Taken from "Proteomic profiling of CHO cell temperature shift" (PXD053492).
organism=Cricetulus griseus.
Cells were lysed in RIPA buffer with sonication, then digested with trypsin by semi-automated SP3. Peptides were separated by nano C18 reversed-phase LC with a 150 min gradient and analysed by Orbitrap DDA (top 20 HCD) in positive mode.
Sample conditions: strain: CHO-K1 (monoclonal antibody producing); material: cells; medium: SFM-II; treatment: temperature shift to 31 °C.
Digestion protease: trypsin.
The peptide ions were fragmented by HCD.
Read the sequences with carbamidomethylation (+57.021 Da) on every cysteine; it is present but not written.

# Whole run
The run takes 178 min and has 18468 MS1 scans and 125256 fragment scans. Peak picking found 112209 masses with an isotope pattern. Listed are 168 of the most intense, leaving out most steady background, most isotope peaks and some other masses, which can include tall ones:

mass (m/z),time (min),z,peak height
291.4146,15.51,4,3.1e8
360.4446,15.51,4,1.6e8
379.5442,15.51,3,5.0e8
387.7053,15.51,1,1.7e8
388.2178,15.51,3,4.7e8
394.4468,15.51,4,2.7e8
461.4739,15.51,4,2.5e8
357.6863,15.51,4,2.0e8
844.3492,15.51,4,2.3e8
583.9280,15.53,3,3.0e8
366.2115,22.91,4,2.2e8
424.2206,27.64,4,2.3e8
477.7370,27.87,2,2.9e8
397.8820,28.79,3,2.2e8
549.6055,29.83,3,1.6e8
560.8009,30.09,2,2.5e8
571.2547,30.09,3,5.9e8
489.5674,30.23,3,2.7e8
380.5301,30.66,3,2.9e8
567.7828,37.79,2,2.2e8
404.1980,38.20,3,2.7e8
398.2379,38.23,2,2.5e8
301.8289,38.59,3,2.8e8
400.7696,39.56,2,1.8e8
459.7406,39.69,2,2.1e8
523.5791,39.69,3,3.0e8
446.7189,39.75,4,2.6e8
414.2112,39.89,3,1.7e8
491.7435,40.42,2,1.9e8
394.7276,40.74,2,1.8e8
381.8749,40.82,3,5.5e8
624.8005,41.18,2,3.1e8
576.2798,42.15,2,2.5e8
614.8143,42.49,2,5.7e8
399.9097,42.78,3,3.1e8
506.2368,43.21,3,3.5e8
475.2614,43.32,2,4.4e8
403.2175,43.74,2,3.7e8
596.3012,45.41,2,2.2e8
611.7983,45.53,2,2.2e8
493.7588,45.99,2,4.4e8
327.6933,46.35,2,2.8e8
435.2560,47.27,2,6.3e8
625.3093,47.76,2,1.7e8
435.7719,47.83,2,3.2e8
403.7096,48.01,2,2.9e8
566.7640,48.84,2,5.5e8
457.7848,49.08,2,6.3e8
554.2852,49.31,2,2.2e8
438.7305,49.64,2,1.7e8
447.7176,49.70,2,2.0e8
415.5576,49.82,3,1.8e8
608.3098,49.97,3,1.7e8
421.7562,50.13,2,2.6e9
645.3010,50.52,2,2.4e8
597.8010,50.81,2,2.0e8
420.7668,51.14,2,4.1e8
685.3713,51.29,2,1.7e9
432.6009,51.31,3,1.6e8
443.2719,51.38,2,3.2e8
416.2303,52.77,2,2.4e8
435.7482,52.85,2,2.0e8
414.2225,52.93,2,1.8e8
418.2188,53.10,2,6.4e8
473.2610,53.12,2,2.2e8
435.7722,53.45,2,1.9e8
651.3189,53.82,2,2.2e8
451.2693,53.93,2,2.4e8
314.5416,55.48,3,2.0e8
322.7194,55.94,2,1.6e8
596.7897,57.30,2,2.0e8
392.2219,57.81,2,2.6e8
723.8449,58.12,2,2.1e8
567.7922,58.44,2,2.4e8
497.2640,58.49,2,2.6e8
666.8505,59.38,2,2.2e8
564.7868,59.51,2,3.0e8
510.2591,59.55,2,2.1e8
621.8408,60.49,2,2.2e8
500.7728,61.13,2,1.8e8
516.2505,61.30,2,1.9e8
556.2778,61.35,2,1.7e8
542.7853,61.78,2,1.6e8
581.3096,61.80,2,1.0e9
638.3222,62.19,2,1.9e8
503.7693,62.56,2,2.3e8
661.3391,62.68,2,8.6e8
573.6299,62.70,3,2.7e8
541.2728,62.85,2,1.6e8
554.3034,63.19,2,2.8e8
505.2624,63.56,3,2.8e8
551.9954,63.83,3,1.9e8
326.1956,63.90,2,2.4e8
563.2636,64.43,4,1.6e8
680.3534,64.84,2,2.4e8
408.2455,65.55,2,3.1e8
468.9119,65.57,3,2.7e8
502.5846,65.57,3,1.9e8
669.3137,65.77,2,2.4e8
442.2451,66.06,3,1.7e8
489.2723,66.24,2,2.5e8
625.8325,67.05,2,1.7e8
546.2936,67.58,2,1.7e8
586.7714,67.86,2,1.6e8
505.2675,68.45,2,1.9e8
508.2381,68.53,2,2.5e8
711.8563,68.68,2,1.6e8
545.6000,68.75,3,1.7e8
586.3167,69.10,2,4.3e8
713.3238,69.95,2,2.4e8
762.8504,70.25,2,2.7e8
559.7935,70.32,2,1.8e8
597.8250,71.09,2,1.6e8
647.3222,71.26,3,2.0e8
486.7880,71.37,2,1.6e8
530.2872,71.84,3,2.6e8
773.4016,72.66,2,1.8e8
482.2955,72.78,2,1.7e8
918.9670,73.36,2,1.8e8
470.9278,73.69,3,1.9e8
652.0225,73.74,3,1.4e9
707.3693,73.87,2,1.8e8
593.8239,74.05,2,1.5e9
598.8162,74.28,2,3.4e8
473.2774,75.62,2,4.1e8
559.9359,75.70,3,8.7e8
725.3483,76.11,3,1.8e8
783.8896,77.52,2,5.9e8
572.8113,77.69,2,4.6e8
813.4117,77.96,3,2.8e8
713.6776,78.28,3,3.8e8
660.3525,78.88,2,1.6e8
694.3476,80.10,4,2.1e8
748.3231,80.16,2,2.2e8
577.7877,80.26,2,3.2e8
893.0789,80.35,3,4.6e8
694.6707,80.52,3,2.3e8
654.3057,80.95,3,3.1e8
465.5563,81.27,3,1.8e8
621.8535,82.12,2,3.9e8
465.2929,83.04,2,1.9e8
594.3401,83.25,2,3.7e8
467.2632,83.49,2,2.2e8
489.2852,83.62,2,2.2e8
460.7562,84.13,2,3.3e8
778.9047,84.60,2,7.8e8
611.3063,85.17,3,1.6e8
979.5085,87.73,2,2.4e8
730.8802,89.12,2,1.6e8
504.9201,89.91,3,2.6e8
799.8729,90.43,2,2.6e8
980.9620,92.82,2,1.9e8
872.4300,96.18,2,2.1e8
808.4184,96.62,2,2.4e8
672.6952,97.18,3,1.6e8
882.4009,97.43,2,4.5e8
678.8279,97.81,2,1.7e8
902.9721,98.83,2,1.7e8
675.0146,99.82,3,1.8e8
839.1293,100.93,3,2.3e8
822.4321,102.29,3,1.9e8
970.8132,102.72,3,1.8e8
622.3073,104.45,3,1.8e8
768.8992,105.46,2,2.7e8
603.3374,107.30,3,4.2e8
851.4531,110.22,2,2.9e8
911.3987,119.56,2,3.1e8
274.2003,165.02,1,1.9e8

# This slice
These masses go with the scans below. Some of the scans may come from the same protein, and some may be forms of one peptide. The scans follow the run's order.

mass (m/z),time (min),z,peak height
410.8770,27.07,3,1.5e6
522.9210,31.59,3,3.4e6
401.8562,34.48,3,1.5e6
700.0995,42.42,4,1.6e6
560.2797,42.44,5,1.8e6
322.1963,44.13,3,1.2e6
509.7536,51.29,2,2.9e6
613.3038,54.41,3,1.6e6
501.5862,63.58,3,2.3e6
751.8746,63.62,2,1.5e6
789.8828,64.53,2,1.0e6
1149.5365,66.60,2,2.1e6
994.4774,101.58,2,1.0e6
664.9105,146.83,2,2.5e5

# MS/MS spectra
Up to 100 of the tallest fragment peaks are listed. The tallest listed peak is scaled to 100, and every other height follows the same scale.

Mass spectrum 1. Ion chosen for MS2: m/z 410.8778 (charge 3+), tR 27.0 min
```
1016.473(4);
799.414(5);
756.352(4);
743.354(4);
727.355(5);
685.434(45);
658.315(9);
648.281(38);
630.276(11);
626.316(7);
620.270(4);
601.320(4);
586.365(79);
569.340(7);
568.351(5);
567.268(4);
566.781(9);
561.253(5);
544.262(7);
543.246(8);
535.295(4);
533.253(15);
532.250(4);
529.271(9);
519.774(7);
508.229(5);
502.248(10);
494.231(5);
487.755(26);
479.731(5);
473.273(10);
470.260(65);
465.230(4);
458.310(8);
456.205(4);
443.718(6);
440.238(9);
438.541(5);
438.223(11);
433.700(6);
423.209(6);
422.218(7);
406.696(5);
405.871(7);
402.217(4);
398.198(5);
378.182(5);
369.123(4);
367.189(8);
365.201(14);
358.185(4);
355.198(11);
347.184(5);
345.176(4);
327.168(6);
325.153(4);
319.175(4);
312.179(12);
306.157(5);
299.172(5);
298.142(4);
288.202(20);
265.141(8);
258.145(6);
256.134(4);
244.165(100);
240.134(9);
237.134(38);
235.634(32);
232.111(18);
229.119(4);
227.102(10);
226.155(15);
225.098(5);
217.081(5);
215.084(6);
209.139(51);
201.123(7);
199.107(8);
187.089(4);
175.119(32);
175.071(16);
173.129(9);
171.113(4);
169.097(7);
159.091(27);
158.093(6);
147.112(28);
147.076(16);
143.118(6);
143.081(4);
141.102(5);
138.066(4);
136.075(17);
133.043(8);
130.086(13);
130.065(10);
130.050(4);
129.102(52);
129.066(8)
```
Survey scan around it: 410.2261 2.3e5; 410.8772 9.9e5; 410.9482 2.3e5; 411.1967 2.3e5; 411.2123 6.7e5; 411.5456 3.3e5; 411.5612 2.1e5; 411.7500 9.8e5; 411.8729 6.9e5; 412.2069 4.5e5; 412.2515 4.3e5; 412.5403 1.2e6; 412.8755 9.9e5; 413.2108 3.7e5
Leading candidate: SSEKESLPEPK
Estimated probability: 0.99
Source protein: MICOS complex subunit (Apool, A0A9J7GKX8)
Explained peaks:
ion	m/z
y1-H2O	129.10
y1-NH3	130.09
a2	147.08
y1	147.11
b2	175.07
y2-H2O	226.16
y4²⁺	235.63
y2	244.17
SEK-H2O internal	327.17
SEK internal	345.18
y3-H2O	355.20
y4	470.26
b9²⁺	494.23
y9-H2O²⁺	519.77
a5	533.25
b5	561.25
b6-H2O	630.28
b6	648.28
b7-H2O	743.35
y7	799.41
Probably mixed in: HVQGILR (2+), giving y1 175.12, b2 237.13, y2 288.20, y4 458.31, b5 535.30, y5 586.37, y6 685.43

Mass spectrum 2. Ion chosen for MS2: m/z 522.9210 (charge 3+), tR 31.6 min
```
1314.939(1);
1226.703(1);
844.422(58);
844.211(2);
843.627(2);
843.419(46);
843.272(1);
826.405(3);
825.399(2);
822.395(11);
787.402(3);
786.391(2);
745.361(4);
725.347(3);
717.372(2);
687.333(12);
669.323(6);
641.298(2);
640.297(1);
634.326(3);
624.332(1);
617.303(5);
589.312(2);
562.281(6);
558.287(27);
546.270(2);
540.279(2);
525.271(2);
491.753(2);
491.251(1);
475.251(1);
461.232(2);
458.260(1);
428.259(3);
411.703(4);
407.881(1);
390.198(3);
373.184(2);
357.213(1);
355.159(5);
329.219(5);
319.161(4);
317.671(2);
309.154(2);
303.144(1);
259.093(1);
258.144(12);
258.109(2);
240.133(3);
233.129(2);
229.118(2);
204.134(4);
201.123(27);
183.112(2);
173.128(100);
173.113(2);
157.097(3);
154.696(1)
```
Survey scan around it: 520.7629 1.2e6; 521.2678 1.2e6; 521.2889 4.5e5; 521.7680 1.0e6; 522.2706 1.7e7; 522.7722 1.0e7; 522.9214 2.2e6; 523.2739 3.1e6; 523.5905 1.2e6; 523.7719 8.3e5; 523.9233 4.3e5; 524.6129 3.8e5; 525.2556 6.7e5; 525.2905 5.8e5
Leading candidate: YRPEAQPYSSSGPK
Estimated probability: 0.90
Source protein: Zona occludens protein 1 (Tjp1, A0A9J7JLA0)
Explained peaks:
ion	m/z
b2-NH3	303.14
b5²⁺	309.15
b6²⁺	373.18
y8²⁺	411.70
y5	475.25
b4	546.27
y6	562.28
a5	589.31
b5	617.30
a6	717.37
y7	725.35
b6	745.36
y8	822.40

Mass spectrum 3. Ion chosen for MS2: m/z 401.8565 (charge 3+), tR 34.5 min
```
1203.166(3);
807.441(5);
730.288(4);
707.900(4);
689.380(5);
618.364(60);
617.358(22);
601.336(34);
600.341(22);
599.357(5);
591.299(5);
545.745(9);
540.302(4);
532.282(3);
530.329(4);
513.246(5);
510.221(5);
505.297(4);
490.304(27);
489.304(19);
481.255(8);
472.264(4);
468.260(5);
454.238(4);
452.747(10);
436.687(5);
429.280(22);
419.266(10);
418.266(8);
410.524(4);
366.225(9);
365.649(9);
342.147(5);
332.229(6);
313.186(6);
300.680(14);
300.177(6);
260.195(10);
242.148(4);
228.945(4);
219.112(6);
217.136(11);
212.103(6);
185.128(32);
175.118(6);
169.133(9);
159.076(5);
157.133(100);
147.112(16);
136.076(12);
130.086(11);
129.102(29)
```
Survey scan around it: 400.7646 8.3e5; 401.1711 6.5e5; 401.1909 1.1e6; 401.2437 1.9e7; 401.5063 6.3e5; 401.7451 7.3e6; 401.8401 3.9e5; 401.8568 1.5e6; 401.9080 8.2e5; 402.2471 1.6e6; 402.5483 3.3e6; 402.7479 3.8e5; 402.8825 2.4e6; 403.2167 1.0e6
Leading candidate: LAFAAHECER
Estimated probability: 0.99
Source protein: General transcription factor IIH subunit 4 (H671_1g3175, A0A061IKW4)
Explained peaks:
ion	m/z
a2	157.13
y1	175.12
b2	185.13
y5²⁺	365.65
y7²⁺	436.69
y8²⁺	510.22
y9²⁺	545.75
y5	730.29
Probably mixed in: ALQASALK (2+), giving y1 147.11, y2 260.20, b3 313.19, y4 418.27, y5 489.30, y6 617.36

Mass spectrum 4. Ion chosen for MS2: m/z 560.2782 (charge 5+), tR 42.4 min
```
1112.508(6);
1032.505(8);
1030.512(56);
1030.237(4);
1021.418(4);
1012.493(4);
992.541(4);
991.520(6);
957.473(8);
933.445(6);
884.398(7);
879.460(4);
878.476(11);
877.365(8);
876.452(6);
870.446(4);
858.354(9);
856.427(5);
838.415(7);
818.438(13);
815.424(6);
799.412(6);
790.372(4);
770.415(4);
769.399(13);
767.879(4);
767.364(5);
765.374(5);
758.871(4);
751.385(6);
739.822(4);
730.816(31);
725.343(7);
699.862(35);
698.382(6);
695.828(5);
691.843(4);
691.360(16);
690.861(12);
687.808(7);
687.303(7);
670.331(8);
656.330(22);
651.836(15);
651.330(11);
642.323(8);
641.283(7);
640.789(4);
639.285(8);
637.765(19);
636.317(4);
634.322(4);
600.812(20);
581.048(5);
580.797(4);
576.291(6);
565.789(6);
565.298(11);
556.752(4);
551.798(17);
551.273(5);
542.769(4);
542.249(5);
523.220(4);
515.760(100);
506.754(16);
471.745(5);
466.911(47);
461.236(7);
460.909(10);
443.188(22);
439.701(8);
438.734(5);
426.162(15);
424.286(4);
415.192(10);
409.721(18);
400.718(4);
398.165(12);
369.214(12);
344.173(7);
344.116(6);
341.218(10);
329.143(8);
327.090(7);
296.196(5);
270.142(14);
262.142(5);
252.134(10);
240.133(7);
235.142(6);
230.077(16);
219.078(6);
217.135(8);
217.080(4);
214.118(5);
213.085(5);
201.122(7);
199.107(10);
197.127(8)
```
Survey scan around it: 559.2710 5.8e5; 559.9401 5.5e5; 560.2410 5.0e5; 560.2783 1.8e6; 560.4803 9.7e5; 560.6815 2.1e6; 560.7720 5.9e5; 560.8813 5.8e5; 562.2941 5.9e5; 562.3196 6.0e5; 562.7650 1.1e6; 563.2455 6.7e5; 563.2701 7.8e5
Leading candidate: GGDNVSEEKPVVSTPTAVPDGENKKDK
Estimated probability: 0.90
Source protein: Thioredoxin-related transmembrane protein 2 (Tmx2, G3HRH4)
Explained peaks:
ion	m/z
PV internal	197.13
TP internal	199.11
PD internal	213.09
NV internal	214.12
SE internal	217.08
b3	230.08
PTA-H2O internal	252.13
y2	262.14
PTA internal	270.14
PVV internal	296.20
b4-NH3	327.09
DNV internal	329.14
b4	344.12
y9³⁺	344.17
PTAV internal	369.21
y7-H2O²⁺	400.72
y7²⁺	409.72
a5	415.19
b5-NH3	426.16
b5	443.19
y13³⁺	466.91
y9-H2O²⁺	506.75
y9²⁺	515.76
y10²⁺	565.30
y11²⁺	600.81
PDGENK internal	641.28
y12-H2O²⁺	642.32
y12²⁺	651.33
y12²⁺ M+1	651.84
y13-H2O²⁺	690.86
y13-NH3²⁺	691.36
y13²⁺	699.86
b16-H2O²⁺	790.37
y7	818.44
y9-H2O	1012.49
y9	1030.51
b11	1112.51

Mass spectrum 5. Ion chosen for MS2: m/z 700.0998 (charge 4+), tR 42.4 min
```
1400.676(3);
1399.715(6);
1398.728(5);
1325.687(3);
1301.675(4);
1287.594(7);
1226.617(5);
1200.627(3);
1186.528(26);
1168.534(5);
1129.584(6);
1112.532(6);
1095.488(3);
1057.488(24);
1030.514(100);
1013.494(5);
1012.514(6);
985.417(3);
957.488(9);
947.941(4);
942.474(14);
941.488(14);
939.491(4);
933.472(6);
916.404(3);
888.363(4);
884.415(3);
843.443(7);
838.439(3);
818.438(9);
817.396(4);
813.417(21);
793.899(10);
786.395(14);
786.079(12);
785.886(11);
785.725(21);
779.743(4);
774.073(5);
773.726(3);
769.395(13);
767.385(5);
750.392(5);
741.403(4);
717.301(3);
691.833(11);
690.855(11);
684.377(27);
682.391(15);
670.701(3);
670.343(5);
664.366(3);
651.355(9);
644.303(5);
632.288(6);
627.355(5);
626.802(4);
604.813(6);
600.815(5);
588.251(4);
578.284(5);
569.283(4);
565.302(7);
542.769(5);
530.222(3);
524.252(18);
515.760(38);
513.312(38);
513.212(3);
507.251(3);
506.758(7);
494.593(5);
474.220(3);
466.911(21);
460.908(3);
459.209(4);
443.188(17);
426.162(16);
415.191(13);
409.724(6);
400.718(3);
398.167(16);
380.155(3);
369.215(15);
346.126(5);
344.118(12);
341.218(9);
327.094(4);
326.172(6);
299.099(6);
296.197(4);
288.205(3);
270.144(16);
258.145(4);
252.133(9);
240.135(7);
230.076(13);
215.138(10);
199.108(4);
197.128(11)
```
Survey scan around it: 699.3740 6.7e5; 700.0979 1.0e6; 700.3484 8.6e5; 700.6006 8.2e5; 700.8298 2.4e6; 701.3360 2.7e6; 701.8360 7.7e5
Same neutral mass as scan 4, at another charge and at about the same time. Recurring here: that scan's b11, y7, y7²⁺, y9, y9²⁺, y10²⁺, y11²⁺ and y13³⁺.
Leading candidate: GGDNVSEEKPVVSTPTAVPDGENKKDK
Estimated probability: 0.99
Source protein: Thioredoxin-related transmembrane protein 2 (Tmx2, G3HRH4)
Explained peaks:
ion	m/z
PV internal	197.13
TP internal	199.11
b3	230.08
EK-H2O internal	240.14
PTA-H2O internal	252.13
EK internal	258.15
PTA internal	270.14
PVV internal	296.20
b4-NH3	327.09
b4	344.12
SEE internal	346.13
PTAV internal	369.22
y7-H2O²⁺	400.72
y7²⁺	409.72
a5	415.19
b5-NH3	426.16
b5	443.19
y13³⁺	466.91
SEEK internal	474.22
y9-H2O²⁺	506.76
y9-NH3²⁺	507.25
y9²⁺	515.76
b6	530.22
y10²⁺	565.30
y11²⁺	600.82
y19³⁺	670.70
y13-H2O²⁺	690.86
b14-NH3²⁺	691.83
y14²⁺	750.39
y22³⁺	785.73
y15²⁺	793.90
y7	818.44
y16²⁺	843.44
b26³⁺	884.42
b9	916.40
y8	933.47
y18²⁺	941.49
y9-H2O	1012.51
y9-NH3	1013.49
y9	1030.51
b11-NH3	1095.49
b11	1112.53
y10	1129.58
y11	1200.63
y12	1301.68
y13	1398.73
Probably mixed in: LTEDEEGNPQLR (2+), giving b2 215.14, y2 288.21, b4 459.21, y4 513.31, b5 588.25, y5 627.36, y6 684.38, y7 813.42, b8 888.36, b9 985.42, y9 1057.49, y10 1186.53

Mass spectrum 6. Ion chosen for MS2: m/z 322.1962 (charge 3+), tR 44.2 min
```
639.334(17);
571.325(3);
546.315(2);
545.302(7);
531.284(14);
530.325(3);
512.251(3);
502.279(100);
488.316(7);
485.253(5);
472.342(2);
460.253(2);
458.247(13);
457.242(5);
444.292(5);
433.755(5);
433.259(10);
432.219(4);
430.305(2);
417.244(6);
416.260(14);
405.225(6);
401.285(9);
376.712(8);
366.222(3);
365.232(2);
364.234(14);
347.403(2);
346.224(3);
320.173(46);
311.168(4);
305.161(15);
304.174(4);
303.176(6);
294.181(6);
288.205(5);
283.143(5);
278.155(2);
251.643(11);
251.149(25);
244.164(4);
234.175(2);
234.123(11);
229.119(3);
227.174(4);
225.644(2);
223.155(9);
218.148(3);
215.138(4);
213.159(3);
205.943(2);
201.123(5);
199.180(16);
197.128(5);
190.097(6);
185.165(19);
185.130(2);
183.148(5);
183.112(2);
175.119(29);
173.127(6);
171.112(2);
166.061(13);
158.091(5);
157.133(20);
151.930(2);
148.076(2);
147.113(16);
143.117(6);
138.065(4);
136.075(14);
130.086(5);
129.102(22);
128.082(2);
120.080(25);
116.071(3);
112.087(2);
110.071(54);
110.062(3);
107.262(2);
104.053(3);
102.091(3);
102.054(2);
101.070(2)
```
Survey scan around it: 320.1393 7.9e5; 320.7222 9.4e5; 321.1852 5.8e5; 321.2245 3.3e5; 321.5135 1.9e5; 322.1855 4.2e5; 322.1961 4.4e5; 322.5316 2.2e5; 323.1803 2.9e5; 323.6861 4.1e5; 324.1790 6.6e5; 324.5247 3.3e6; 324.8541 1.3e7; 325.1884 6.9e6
Leading candidate: VLLHPMVR
Estimated probability: 0.99
Source protein: General transcription factor IIH subunit 4 (H671_1g3175, A0A061IKW4)
Explained peaks:
ion	m/z
Imm-M	104.05
Imm-H	110.07
Imm-R-NH3	112.09
y1-NH3	158.09
y1	175.12
a2	185.17
LL-CO internal	199.18
b2	213.16
LH-CO internal	223.16
LL internal	227.17
LH internal	251.15
y4²⁺	251.64
y5²⁺	320.17
LLH internal	364.23
y6²⁺	376.71
y3	405.23
y7²⁺	433.26
y4-NH3	485.25
y4	502.28
y5	639.33

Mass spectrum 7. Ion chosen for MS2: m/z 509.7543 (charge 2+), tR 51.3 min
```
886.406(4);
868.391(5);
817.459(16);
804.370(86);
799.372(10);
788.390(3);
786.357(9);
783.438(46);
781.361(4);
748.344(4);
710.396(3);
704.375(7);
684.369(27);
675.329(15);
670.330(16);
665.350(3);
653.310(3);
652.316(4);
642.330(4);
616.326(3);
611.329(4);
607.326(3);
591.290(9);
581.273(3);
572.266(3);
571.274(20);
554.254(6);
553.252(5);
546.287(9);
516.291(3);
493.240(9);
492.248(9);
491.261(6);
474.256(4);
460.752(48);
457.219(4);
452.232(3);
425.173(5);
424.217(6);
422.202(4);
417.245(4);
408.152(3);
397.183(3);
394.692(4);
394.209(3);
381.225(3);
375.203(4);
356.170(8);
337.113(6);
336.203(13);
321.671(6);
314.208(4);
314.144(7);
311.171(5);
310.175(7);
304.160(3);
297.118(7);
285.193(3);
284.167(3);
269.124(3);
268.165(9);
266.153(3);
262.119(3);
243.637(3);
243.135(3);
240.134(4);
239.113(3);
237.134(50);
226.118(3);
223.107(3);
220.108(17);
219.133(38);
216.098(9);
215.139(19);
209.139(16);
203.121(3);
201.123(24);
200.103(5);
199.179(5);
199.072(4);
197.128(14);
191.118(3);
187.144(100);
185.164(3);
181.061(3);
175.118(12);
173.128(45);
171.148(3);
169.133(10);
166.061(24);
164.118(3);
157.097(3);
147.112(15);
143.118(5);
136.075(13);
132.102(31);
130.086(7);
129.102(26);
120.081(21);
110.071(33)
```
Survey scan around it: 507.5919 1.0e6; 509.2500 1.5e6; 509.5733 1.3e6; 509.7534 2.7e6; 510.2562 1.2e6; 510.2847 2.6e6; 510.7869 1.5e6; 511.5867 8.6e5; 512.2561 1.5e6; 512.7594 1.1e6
Leading candidate: TIEEELER
Estimated probability: 0.99
Source protein: Thioredoxin-related transmembrane protein 2 (Tmx2, G3HRH4)
Explained peaks:
ion	m/z
y1	175.12
a2	187.14
b2-H2O	197.13
b2	215.14
y2	304.16
y3	417.25
y4	546.29
y5	675.33
y6-H2O	786.36
y6	804.37
Probably mixed in: VHVIFNYK (2+), giving y1 147.11, b2 237.13, y2 310.18, b3 336.20, y3 424.22, y5 684.37, b6 710.40, y6 783.44

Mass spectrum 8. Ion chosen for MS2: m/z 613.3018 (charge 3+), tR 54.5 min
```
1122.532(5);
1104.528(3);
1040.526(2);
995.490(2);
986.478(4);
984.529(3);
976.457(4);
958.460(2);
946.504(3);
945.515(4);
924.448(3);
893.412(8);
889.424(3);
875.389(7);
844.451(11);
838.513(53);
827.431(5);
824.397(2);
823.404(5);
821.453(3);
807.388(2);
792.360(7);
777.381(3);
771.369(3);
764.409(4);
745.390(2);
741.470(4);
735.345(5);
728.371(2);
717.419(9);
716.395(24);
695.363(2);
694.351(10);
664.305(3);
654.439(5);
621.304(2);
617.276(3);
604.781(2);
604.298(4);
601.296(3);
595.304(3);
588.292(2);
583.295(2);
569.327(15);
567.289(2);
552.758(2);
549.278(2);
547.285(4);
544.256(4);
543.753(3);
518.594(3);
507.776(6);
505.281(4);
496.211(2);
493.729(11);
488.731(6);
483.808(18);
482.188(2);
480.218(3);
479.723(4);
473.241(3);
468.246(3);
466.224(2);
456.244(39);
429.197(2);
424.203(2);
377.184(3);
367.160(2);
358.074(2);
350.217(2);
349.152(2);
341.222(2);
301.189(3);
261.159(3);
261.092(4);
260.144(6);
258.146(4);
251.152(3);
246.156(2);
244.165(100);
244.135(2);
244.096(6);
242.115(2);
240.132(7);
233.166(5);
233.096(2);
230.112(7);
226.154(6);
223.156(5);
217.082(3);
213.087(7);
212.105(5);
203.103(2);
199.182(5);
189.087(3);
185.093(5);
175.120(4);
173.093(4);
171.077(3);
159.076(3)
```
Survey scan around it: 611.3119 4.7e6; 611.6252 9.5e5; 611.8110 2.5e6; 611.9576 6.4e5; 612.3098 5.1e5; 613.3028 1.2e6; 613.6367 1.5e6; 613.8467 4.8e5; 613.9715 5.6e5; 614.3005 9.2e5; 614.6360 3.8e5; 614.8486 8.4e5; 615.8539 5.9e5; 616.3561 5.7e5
Leading candidate: MKSESTAGTTQFIPDPK
Estimated probability: 0.99
Source protein: MICOS complex subunit (Apool, A0A9J7GKX8)
Explained peaks:
ion	m/z
GT internal	159.08
ST-H2O internal	171.08
TA internal	173.09
PD-CO internal	185.09
ST internal	189.09
TT internal	203.10
PD internal	213.09
SE internal	217.08
y2-H2O	226.15
FI-CO internal	233.17
y2	244.17
b2	260.14
FI internal	261.16
TQF internal	377.18
y4	456.24
FIPD internal	473.24
b10-H2O²⁺	488.73
b11-H2O²⁺	552.76
y5	569.33
b6	664.31
y6	716.40
b7	735.35
b8	792.36
y7-NH3	827.43
y7	844.45
b9-H2O	875.39
b9	893.41
y8	945.52
b10-H2O	976.46
b11	1122.53

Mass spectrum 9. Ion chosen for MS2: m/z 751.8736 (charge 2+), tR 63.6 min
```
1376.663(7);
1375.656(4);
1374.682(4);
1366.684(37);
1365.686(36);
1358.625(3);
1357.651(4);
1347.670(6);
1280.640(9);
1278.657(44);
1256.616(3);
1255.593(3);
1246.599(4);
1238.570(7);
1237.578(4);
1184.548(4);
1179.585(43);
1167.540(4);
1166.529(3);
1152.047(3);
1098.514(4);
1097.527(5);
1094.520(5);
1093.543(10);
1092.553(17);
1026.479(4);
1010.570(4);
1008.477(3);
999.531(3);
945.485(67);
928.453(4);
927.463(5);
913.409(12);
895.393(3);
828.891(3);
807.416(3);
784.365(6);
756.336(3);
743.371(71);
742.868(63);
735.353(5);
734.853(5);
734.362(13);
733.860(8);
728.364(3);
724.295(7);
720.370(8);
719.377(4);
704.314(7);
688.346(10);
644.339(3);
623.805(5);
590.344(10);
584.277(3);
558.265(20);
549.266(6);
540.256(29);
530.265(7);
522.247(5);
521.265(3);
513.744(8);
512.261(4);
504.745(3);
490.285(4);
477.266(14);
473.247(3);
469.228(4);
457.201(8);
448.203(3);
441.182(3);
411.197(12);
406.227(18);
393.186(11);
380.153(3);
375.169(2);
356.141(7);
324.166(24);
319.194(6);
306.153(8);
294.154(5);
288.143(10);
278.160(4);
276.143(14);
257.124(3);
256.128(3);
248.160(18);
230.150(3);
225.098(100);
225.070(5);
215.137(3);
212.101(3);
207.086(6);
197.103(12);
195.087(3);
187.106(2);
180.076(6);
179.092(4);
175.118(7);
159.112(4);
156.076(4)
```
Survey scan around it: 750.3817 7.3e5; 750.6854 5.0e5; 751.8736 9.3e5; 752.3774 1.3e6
Leading candidate: HSVSFPEELASATK
Estimated probability: 0.99
Source protein: MICOS complex subunit (Apool, A0A9J7GKX8)
Explained peaks:
ion	m/z
SV-CO internal	159.11
SV internal	187.11
a2	197.10
b2-H2O	207.09
b2	225.10
y2-H2O	230.15
y2	248.16
b3-H2O	306.15
y3	319.19
b3	324.17
PEE internal	356.14
b4-H2O	393.19
y4	406.23
b4	411.20
b8-H2O²⁺	448.20
b8²⁺	457.20
PEEL internal	469.23
y9²⁺	473.25
y5	477.27
b9-H2O²⁺	504.75
b9²⁺	513.74
b5-H2O	540.26
b10²⁺	549.27
b5	558.27
y6	590.34
precursor-H2O²⁺	742.87
precursor-NH3²⁺	743.37
b7	784.37
b8-H2O	895.39
b8	913.41
y9-H2O	927.46
y9-NH3	928.45
y9	945.49
b9-H2O	1008.48
b9	1026.48
y10	1092.55
b10	1097.53
b11-H2O	1166.53
b11-H2O M+1	1167.54
y11	1179.59
b11	1184.55
b12-H2O	1237.58
b12	1255.59
y12	1278.66
y13-H2O	1347.67
y13	1365.69
y13 M+1	1366.68

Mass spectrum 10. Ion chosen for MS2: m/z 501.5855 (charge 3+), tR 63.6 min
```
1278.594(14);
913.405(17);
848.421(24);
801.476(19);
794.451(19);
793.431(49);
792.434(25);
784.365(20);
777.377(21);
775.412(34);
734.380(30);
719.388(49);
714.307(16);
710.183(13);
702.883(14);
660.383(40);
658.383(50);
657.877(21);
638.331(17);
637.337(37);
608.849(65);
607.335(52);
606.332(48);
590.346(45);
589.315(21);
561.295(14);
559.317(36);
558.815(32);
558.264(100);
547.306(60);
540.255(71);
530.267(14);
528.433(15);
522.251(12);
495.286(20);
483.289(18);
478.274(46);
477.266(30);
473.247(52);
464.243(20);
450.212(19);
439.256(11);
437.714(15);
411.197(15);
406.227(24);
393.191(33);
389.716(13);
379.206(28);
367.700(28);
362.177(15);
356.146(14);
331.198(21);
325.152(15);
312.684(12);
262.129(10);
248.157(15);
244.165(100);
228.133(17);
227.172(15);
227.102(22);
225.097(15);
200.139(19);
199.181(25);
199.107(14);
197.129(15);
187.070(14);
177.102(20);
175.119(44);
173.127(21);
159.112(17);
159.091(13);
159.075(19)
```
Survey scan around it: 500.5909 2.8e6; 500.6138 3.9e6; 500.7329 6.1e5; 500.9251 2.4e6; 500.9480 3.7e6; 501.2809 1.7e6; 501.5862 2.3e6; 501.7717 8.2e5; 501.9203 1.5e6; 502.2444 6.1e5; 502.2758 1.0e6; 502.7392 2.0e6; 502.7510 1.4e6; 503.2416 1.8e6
The same neutral mass as scan 9, in a different charge state and at about the same time. Shared peaks include scan 9's b5, b7, b8, y2, y4, y5, y6 and y9²⁺.
Leading candidate: HSVSFPEELASATK
Estimated probability: 0.99
Source protein: MICOS complex subunit (Apool, A0A9J7GKX8)
Explained peaks:
ion	m/z
b2	225.10
y2	248.16
PEE internal	356.15
b4-H2O	393.19
y4	406.23
b4	411.20
y9-H2O²⁺	464.24
y9²⁺	473.25
y5	477.27
a5	530.27
b5-H2O	540.26
b5	558.26
y6	590.35
y7	719.39
b7	784.37
y8	848.42
b8	913.41

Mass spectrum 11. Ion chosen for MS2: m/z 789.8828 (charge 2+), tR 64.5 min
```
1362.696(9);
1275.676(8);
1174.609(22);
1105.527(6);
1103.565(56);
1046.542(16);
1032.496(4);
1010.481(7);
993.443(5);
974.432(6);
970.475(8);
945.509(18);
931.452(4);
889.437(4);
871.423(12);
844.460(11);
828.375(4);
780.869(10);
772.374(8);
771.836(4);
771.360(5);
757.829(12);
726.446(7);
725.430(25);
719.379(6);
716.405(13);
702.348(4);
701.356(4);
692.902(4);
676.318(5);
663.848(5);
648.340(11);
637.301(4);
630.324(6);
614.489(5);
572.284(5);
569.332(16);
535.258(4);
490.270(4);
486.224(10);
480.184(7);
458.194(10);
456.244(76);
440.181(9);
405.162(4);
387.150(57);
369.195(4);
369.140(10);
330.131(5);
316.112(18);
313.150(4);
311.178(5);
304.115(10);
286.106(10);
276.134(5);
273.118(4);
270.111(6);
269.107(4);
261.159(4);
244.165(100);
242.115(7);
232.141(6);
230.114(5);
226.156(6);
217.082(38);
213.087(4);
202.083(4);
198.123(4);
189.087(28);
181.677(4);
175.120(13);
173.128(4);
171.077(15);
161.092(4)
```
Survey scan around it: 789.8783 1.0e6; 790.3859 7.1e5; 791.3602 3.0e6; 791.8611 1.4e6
Against scan 8, the neutral mass is about 259.13 Da lighter. Recurring here: that scan's y2, y4, y5, y6, y7 and y8. Moved by the same mass: scan 8's b6 to 405.16 (b4 here).
Leading candidate: SESTAGTTQFIPDPK
Estimated probability: 0.99
Source protein: MICOS complex subunit (Apool, A0A9J7GKX8)
Explained peaks:
ion	m/z
a2	189.09
PD internal	213.09
b2	217.08
y2-H2O	226.16
TQ internal	230.11
y2	244.17
FI internal	261.16
QF internal	276.13
b3-H2O	286.11
b3	304.12
b4-H2O	387.15
b4	405.16
y4	456.24
b5-H2O	458.19
TQFI internal	490.27
y5	569.33
y6	716.41
precursor-H2O²⁺	780.87
y7	844.46
y8	945.51
y9	1046.54
y10	1103.57
b11-H2O	1105.53
y11	1174.61
y12	1275.68
y13	1362.70

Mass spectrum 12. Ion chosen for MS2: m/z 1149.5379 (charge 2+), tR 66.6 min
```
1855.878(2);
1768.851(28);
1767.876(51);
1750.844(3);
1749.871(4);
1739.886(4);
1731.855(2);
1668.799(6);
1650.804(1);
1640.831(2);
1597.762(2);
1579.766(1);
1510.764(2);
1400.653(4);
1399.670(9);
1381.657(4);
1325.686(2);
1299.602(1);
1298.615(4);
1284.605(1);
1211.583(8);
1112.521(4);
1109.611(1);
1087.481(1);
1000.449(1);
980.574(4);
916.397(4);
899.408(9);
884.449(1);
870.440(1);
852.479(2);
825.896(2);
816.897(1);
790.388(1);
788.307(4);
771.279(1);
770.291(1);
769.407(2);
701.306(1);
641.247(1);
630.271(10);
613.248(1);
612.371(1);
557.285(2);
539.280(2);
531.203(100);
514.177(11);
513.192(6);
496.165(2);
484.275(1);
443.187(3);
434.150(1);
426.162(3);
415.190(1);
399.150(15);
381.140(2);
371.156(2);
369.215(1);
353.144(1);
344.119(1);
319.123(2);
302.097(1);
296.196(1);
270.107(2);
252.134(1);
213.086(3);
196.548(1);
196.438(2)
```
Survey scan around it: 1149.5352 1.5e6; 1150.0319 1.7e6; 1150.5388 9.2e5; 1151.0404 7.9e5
Compared with scan 4, the neutral mass is about 499.29 Da lighter. Recurring here: scan 4's b4, b5 and b11.
Leading candidate: GGDNVSEEKPVVSTPTAVPDGEN
Estimated probability: 0.99
Source protein: Thioredoxin-related transmembrane protein 2 (Tmx2, G3HRH4)
Explained peaks:
ion	m/z
PD internal	213.09
PDG internal	270.11
PVV internal	296.20
y3-NH3	302.10
y3	319.12
b4	344.12
PTAV internal	369.22
PDGE internal	399.15
a5	415.19
b5-NH3	426.16
y4	434.15
b5	443.19
PVVST internal	484.28
b6-NH3	513.19
y5-NH3	514.18
y5	531.20
y6-NH3	613.25
y6	630.27
b7-H2O	641.25
y7	701.31
b8-H2O	770.29
b8-NH3	771.28
b8	788.31
b16-H2O²⁺	790.39
b17-H2O²⁺	825.90
y9	899.41
b9	916.40
y10	1000.45
y11	1087.48
b11	1112.52
b12	1211.58
b13	1298.62
b14-H2O	1381.66
b14	1399.67
y15	1510.76
b16-H2O	1579.77
b16	1597.76
b17-H2O	1650.80
b17	1668.80
b18-H2O	1749.87
b18-NH3	1750.84
b18	1767.88
y17	1768.85
y18	1855.88

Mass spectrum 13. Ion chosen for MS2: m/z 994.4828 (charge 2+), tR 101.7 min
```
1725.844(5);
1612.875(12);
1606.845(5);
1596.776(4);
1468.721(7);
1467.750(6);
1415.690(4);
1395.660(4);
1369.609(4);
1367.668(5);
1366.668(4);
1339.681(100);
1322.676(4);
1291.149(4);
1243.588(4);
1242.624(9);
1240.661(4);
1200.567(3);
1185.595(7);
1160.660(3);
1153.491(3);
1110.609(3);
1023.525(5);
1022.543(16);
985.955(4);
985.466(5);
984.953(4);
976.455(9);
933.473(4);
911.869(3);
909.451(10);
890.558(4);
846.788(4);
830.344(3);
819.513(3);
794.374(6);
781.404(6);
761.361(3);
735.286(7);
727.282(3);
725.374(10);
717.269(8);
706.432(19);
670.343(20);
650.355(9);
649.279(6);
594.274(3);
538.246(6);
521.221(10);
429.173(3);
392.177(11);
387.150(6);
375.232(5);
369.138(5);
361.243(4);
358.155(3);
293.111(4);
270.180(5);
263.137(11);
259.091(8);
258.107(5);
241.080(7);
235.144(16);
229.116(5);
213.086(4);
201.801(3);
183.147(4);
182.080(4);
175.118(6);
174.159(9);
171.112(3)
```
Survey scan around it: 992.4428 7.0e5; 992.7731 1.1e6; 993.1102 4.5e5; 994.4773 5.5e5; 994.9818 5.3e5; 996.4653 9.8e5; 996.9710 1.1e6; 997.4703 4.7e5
Leading candidate: YVEEQPGYLQMGFASIR
Estimated probability: 0.99
Source protein: MICOS complex subunit (Apool, A0A9J7GKX8)
Explained peaks:
ion	m/z
y1	175.12
VE internal	229.12
a2	235.14
EE-H2O internal	241.08
EQ internal	258.11
EE internal	259.09
b2	263.14
EEQ-H2O internal	369.14
y3	375.23
EEQ internal	387.15
b3	392.18
b4	521.22
b5	649.28
y6	650.36
y12²⁺	670.34
y13-H2O²⁺	725.37
y7	781.40
y8	909.45
precursor-H2O²⁺	985.47
precursor-NH3²⁺	985.96
y9	1022.54
y10	1185.60
y11	1242.62
y12	1339.68
y13	1467.75
y14	1596.78
y15	1725.84

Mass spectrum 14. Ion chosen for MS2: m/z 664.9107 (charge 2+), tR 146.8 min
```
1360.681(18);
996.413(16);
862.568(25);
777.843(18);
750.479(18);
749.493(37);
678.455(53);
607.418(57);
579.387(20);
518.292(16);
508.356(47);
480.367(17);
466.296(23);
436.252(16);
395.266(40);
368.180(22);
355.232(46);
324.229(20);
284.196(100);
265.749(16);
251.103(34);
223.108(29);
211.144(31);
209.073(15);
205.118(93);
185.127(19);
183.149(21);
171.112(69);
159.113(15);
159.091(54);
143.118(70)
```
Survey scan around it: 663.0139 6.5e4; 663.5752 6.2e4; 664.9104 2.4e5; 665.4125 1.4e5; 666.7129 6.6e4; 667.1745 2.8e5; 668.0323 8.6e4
Leading candidate: AVLAPLIALVYSV
Estimated probability: 0.99
Source protein: Thioredoxin-related transmembrane protein 2 (Tmx2, G3HRH4)
Explained peaks:
ion	m/z
a2	143.12
b2	171.11
PL-CO internal	183.15
LA internal	185.13
y2	205.12
PL internal	211.14
YS-CO internal	223.11
YS internal	251.10
b3	284.20
PLI internal	324.23
b4	355.23
y3	368.18
LAPL internal	395.27
PLIALV internal	607.42
b7	678.46
b8	749.49
b9	862.57

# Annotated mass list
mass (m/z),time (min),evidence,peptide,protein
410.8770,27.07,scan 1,SSEKESLPEPK,Apool
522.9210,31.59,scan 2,YRPEAQPYSSSGPK,Tjp1
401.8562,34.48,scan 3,LAFAAHECER,General transcription factor IIH subunit 4 (A0A061IKW4)
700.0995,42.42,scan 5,GGDNVSEEKPVVSTPTAVPDGENKKDK,Tmx2
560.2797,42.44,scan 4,GGDNVSEEKPVVSTPTAVPDGENKKDK,Tmx2
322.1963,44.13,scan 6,VLLHPMVR,General transcription factor IIH subunit 4 (A0A061IKW4)
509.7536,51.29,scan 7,TIEEELER,Tmx2
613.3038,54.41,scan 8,MKSESTAGTTQFIPDPK,Apool
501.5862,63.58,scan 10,HSVSFPEELASATK,Apool
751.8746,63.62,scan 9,HSVSFPEELASATK,Apool
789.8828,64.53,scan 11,SESTAGTTQFIPDPK,Apool
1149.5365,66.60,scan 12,GGDNVSEEKPVVSTPTAVPDGEN,Tmx2
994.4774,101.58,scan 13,YVEEQPGYLQMGFASIR,Apool
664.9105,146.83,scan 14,AVLAPLIALVYSV,Tmx2

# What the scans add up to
- Scans 1, 8, 9, 10, 11 and 13: 5 peptides of MICOS complex subunit (Apool, A0A9J7GKX8). These scans cover residues 65-81, 198-208 and 228-258 of its 277 residues.
- Scans 3 and 6: 2 peptides of General transcription factor IIH subunit 4 (H671_1g3175, A0A061IKW4). These scans cover residues 1047-1054 and 1188-1197 of its 1461 residues.
- Scans 4, 5, 7, 12 and 14: 4 peptides of Thioredoxin-related transmembrane protein 2 (Tmx2, G3HRH4). These scans cover residues 2-14, 145-152 and 270-296 of its 296 residues.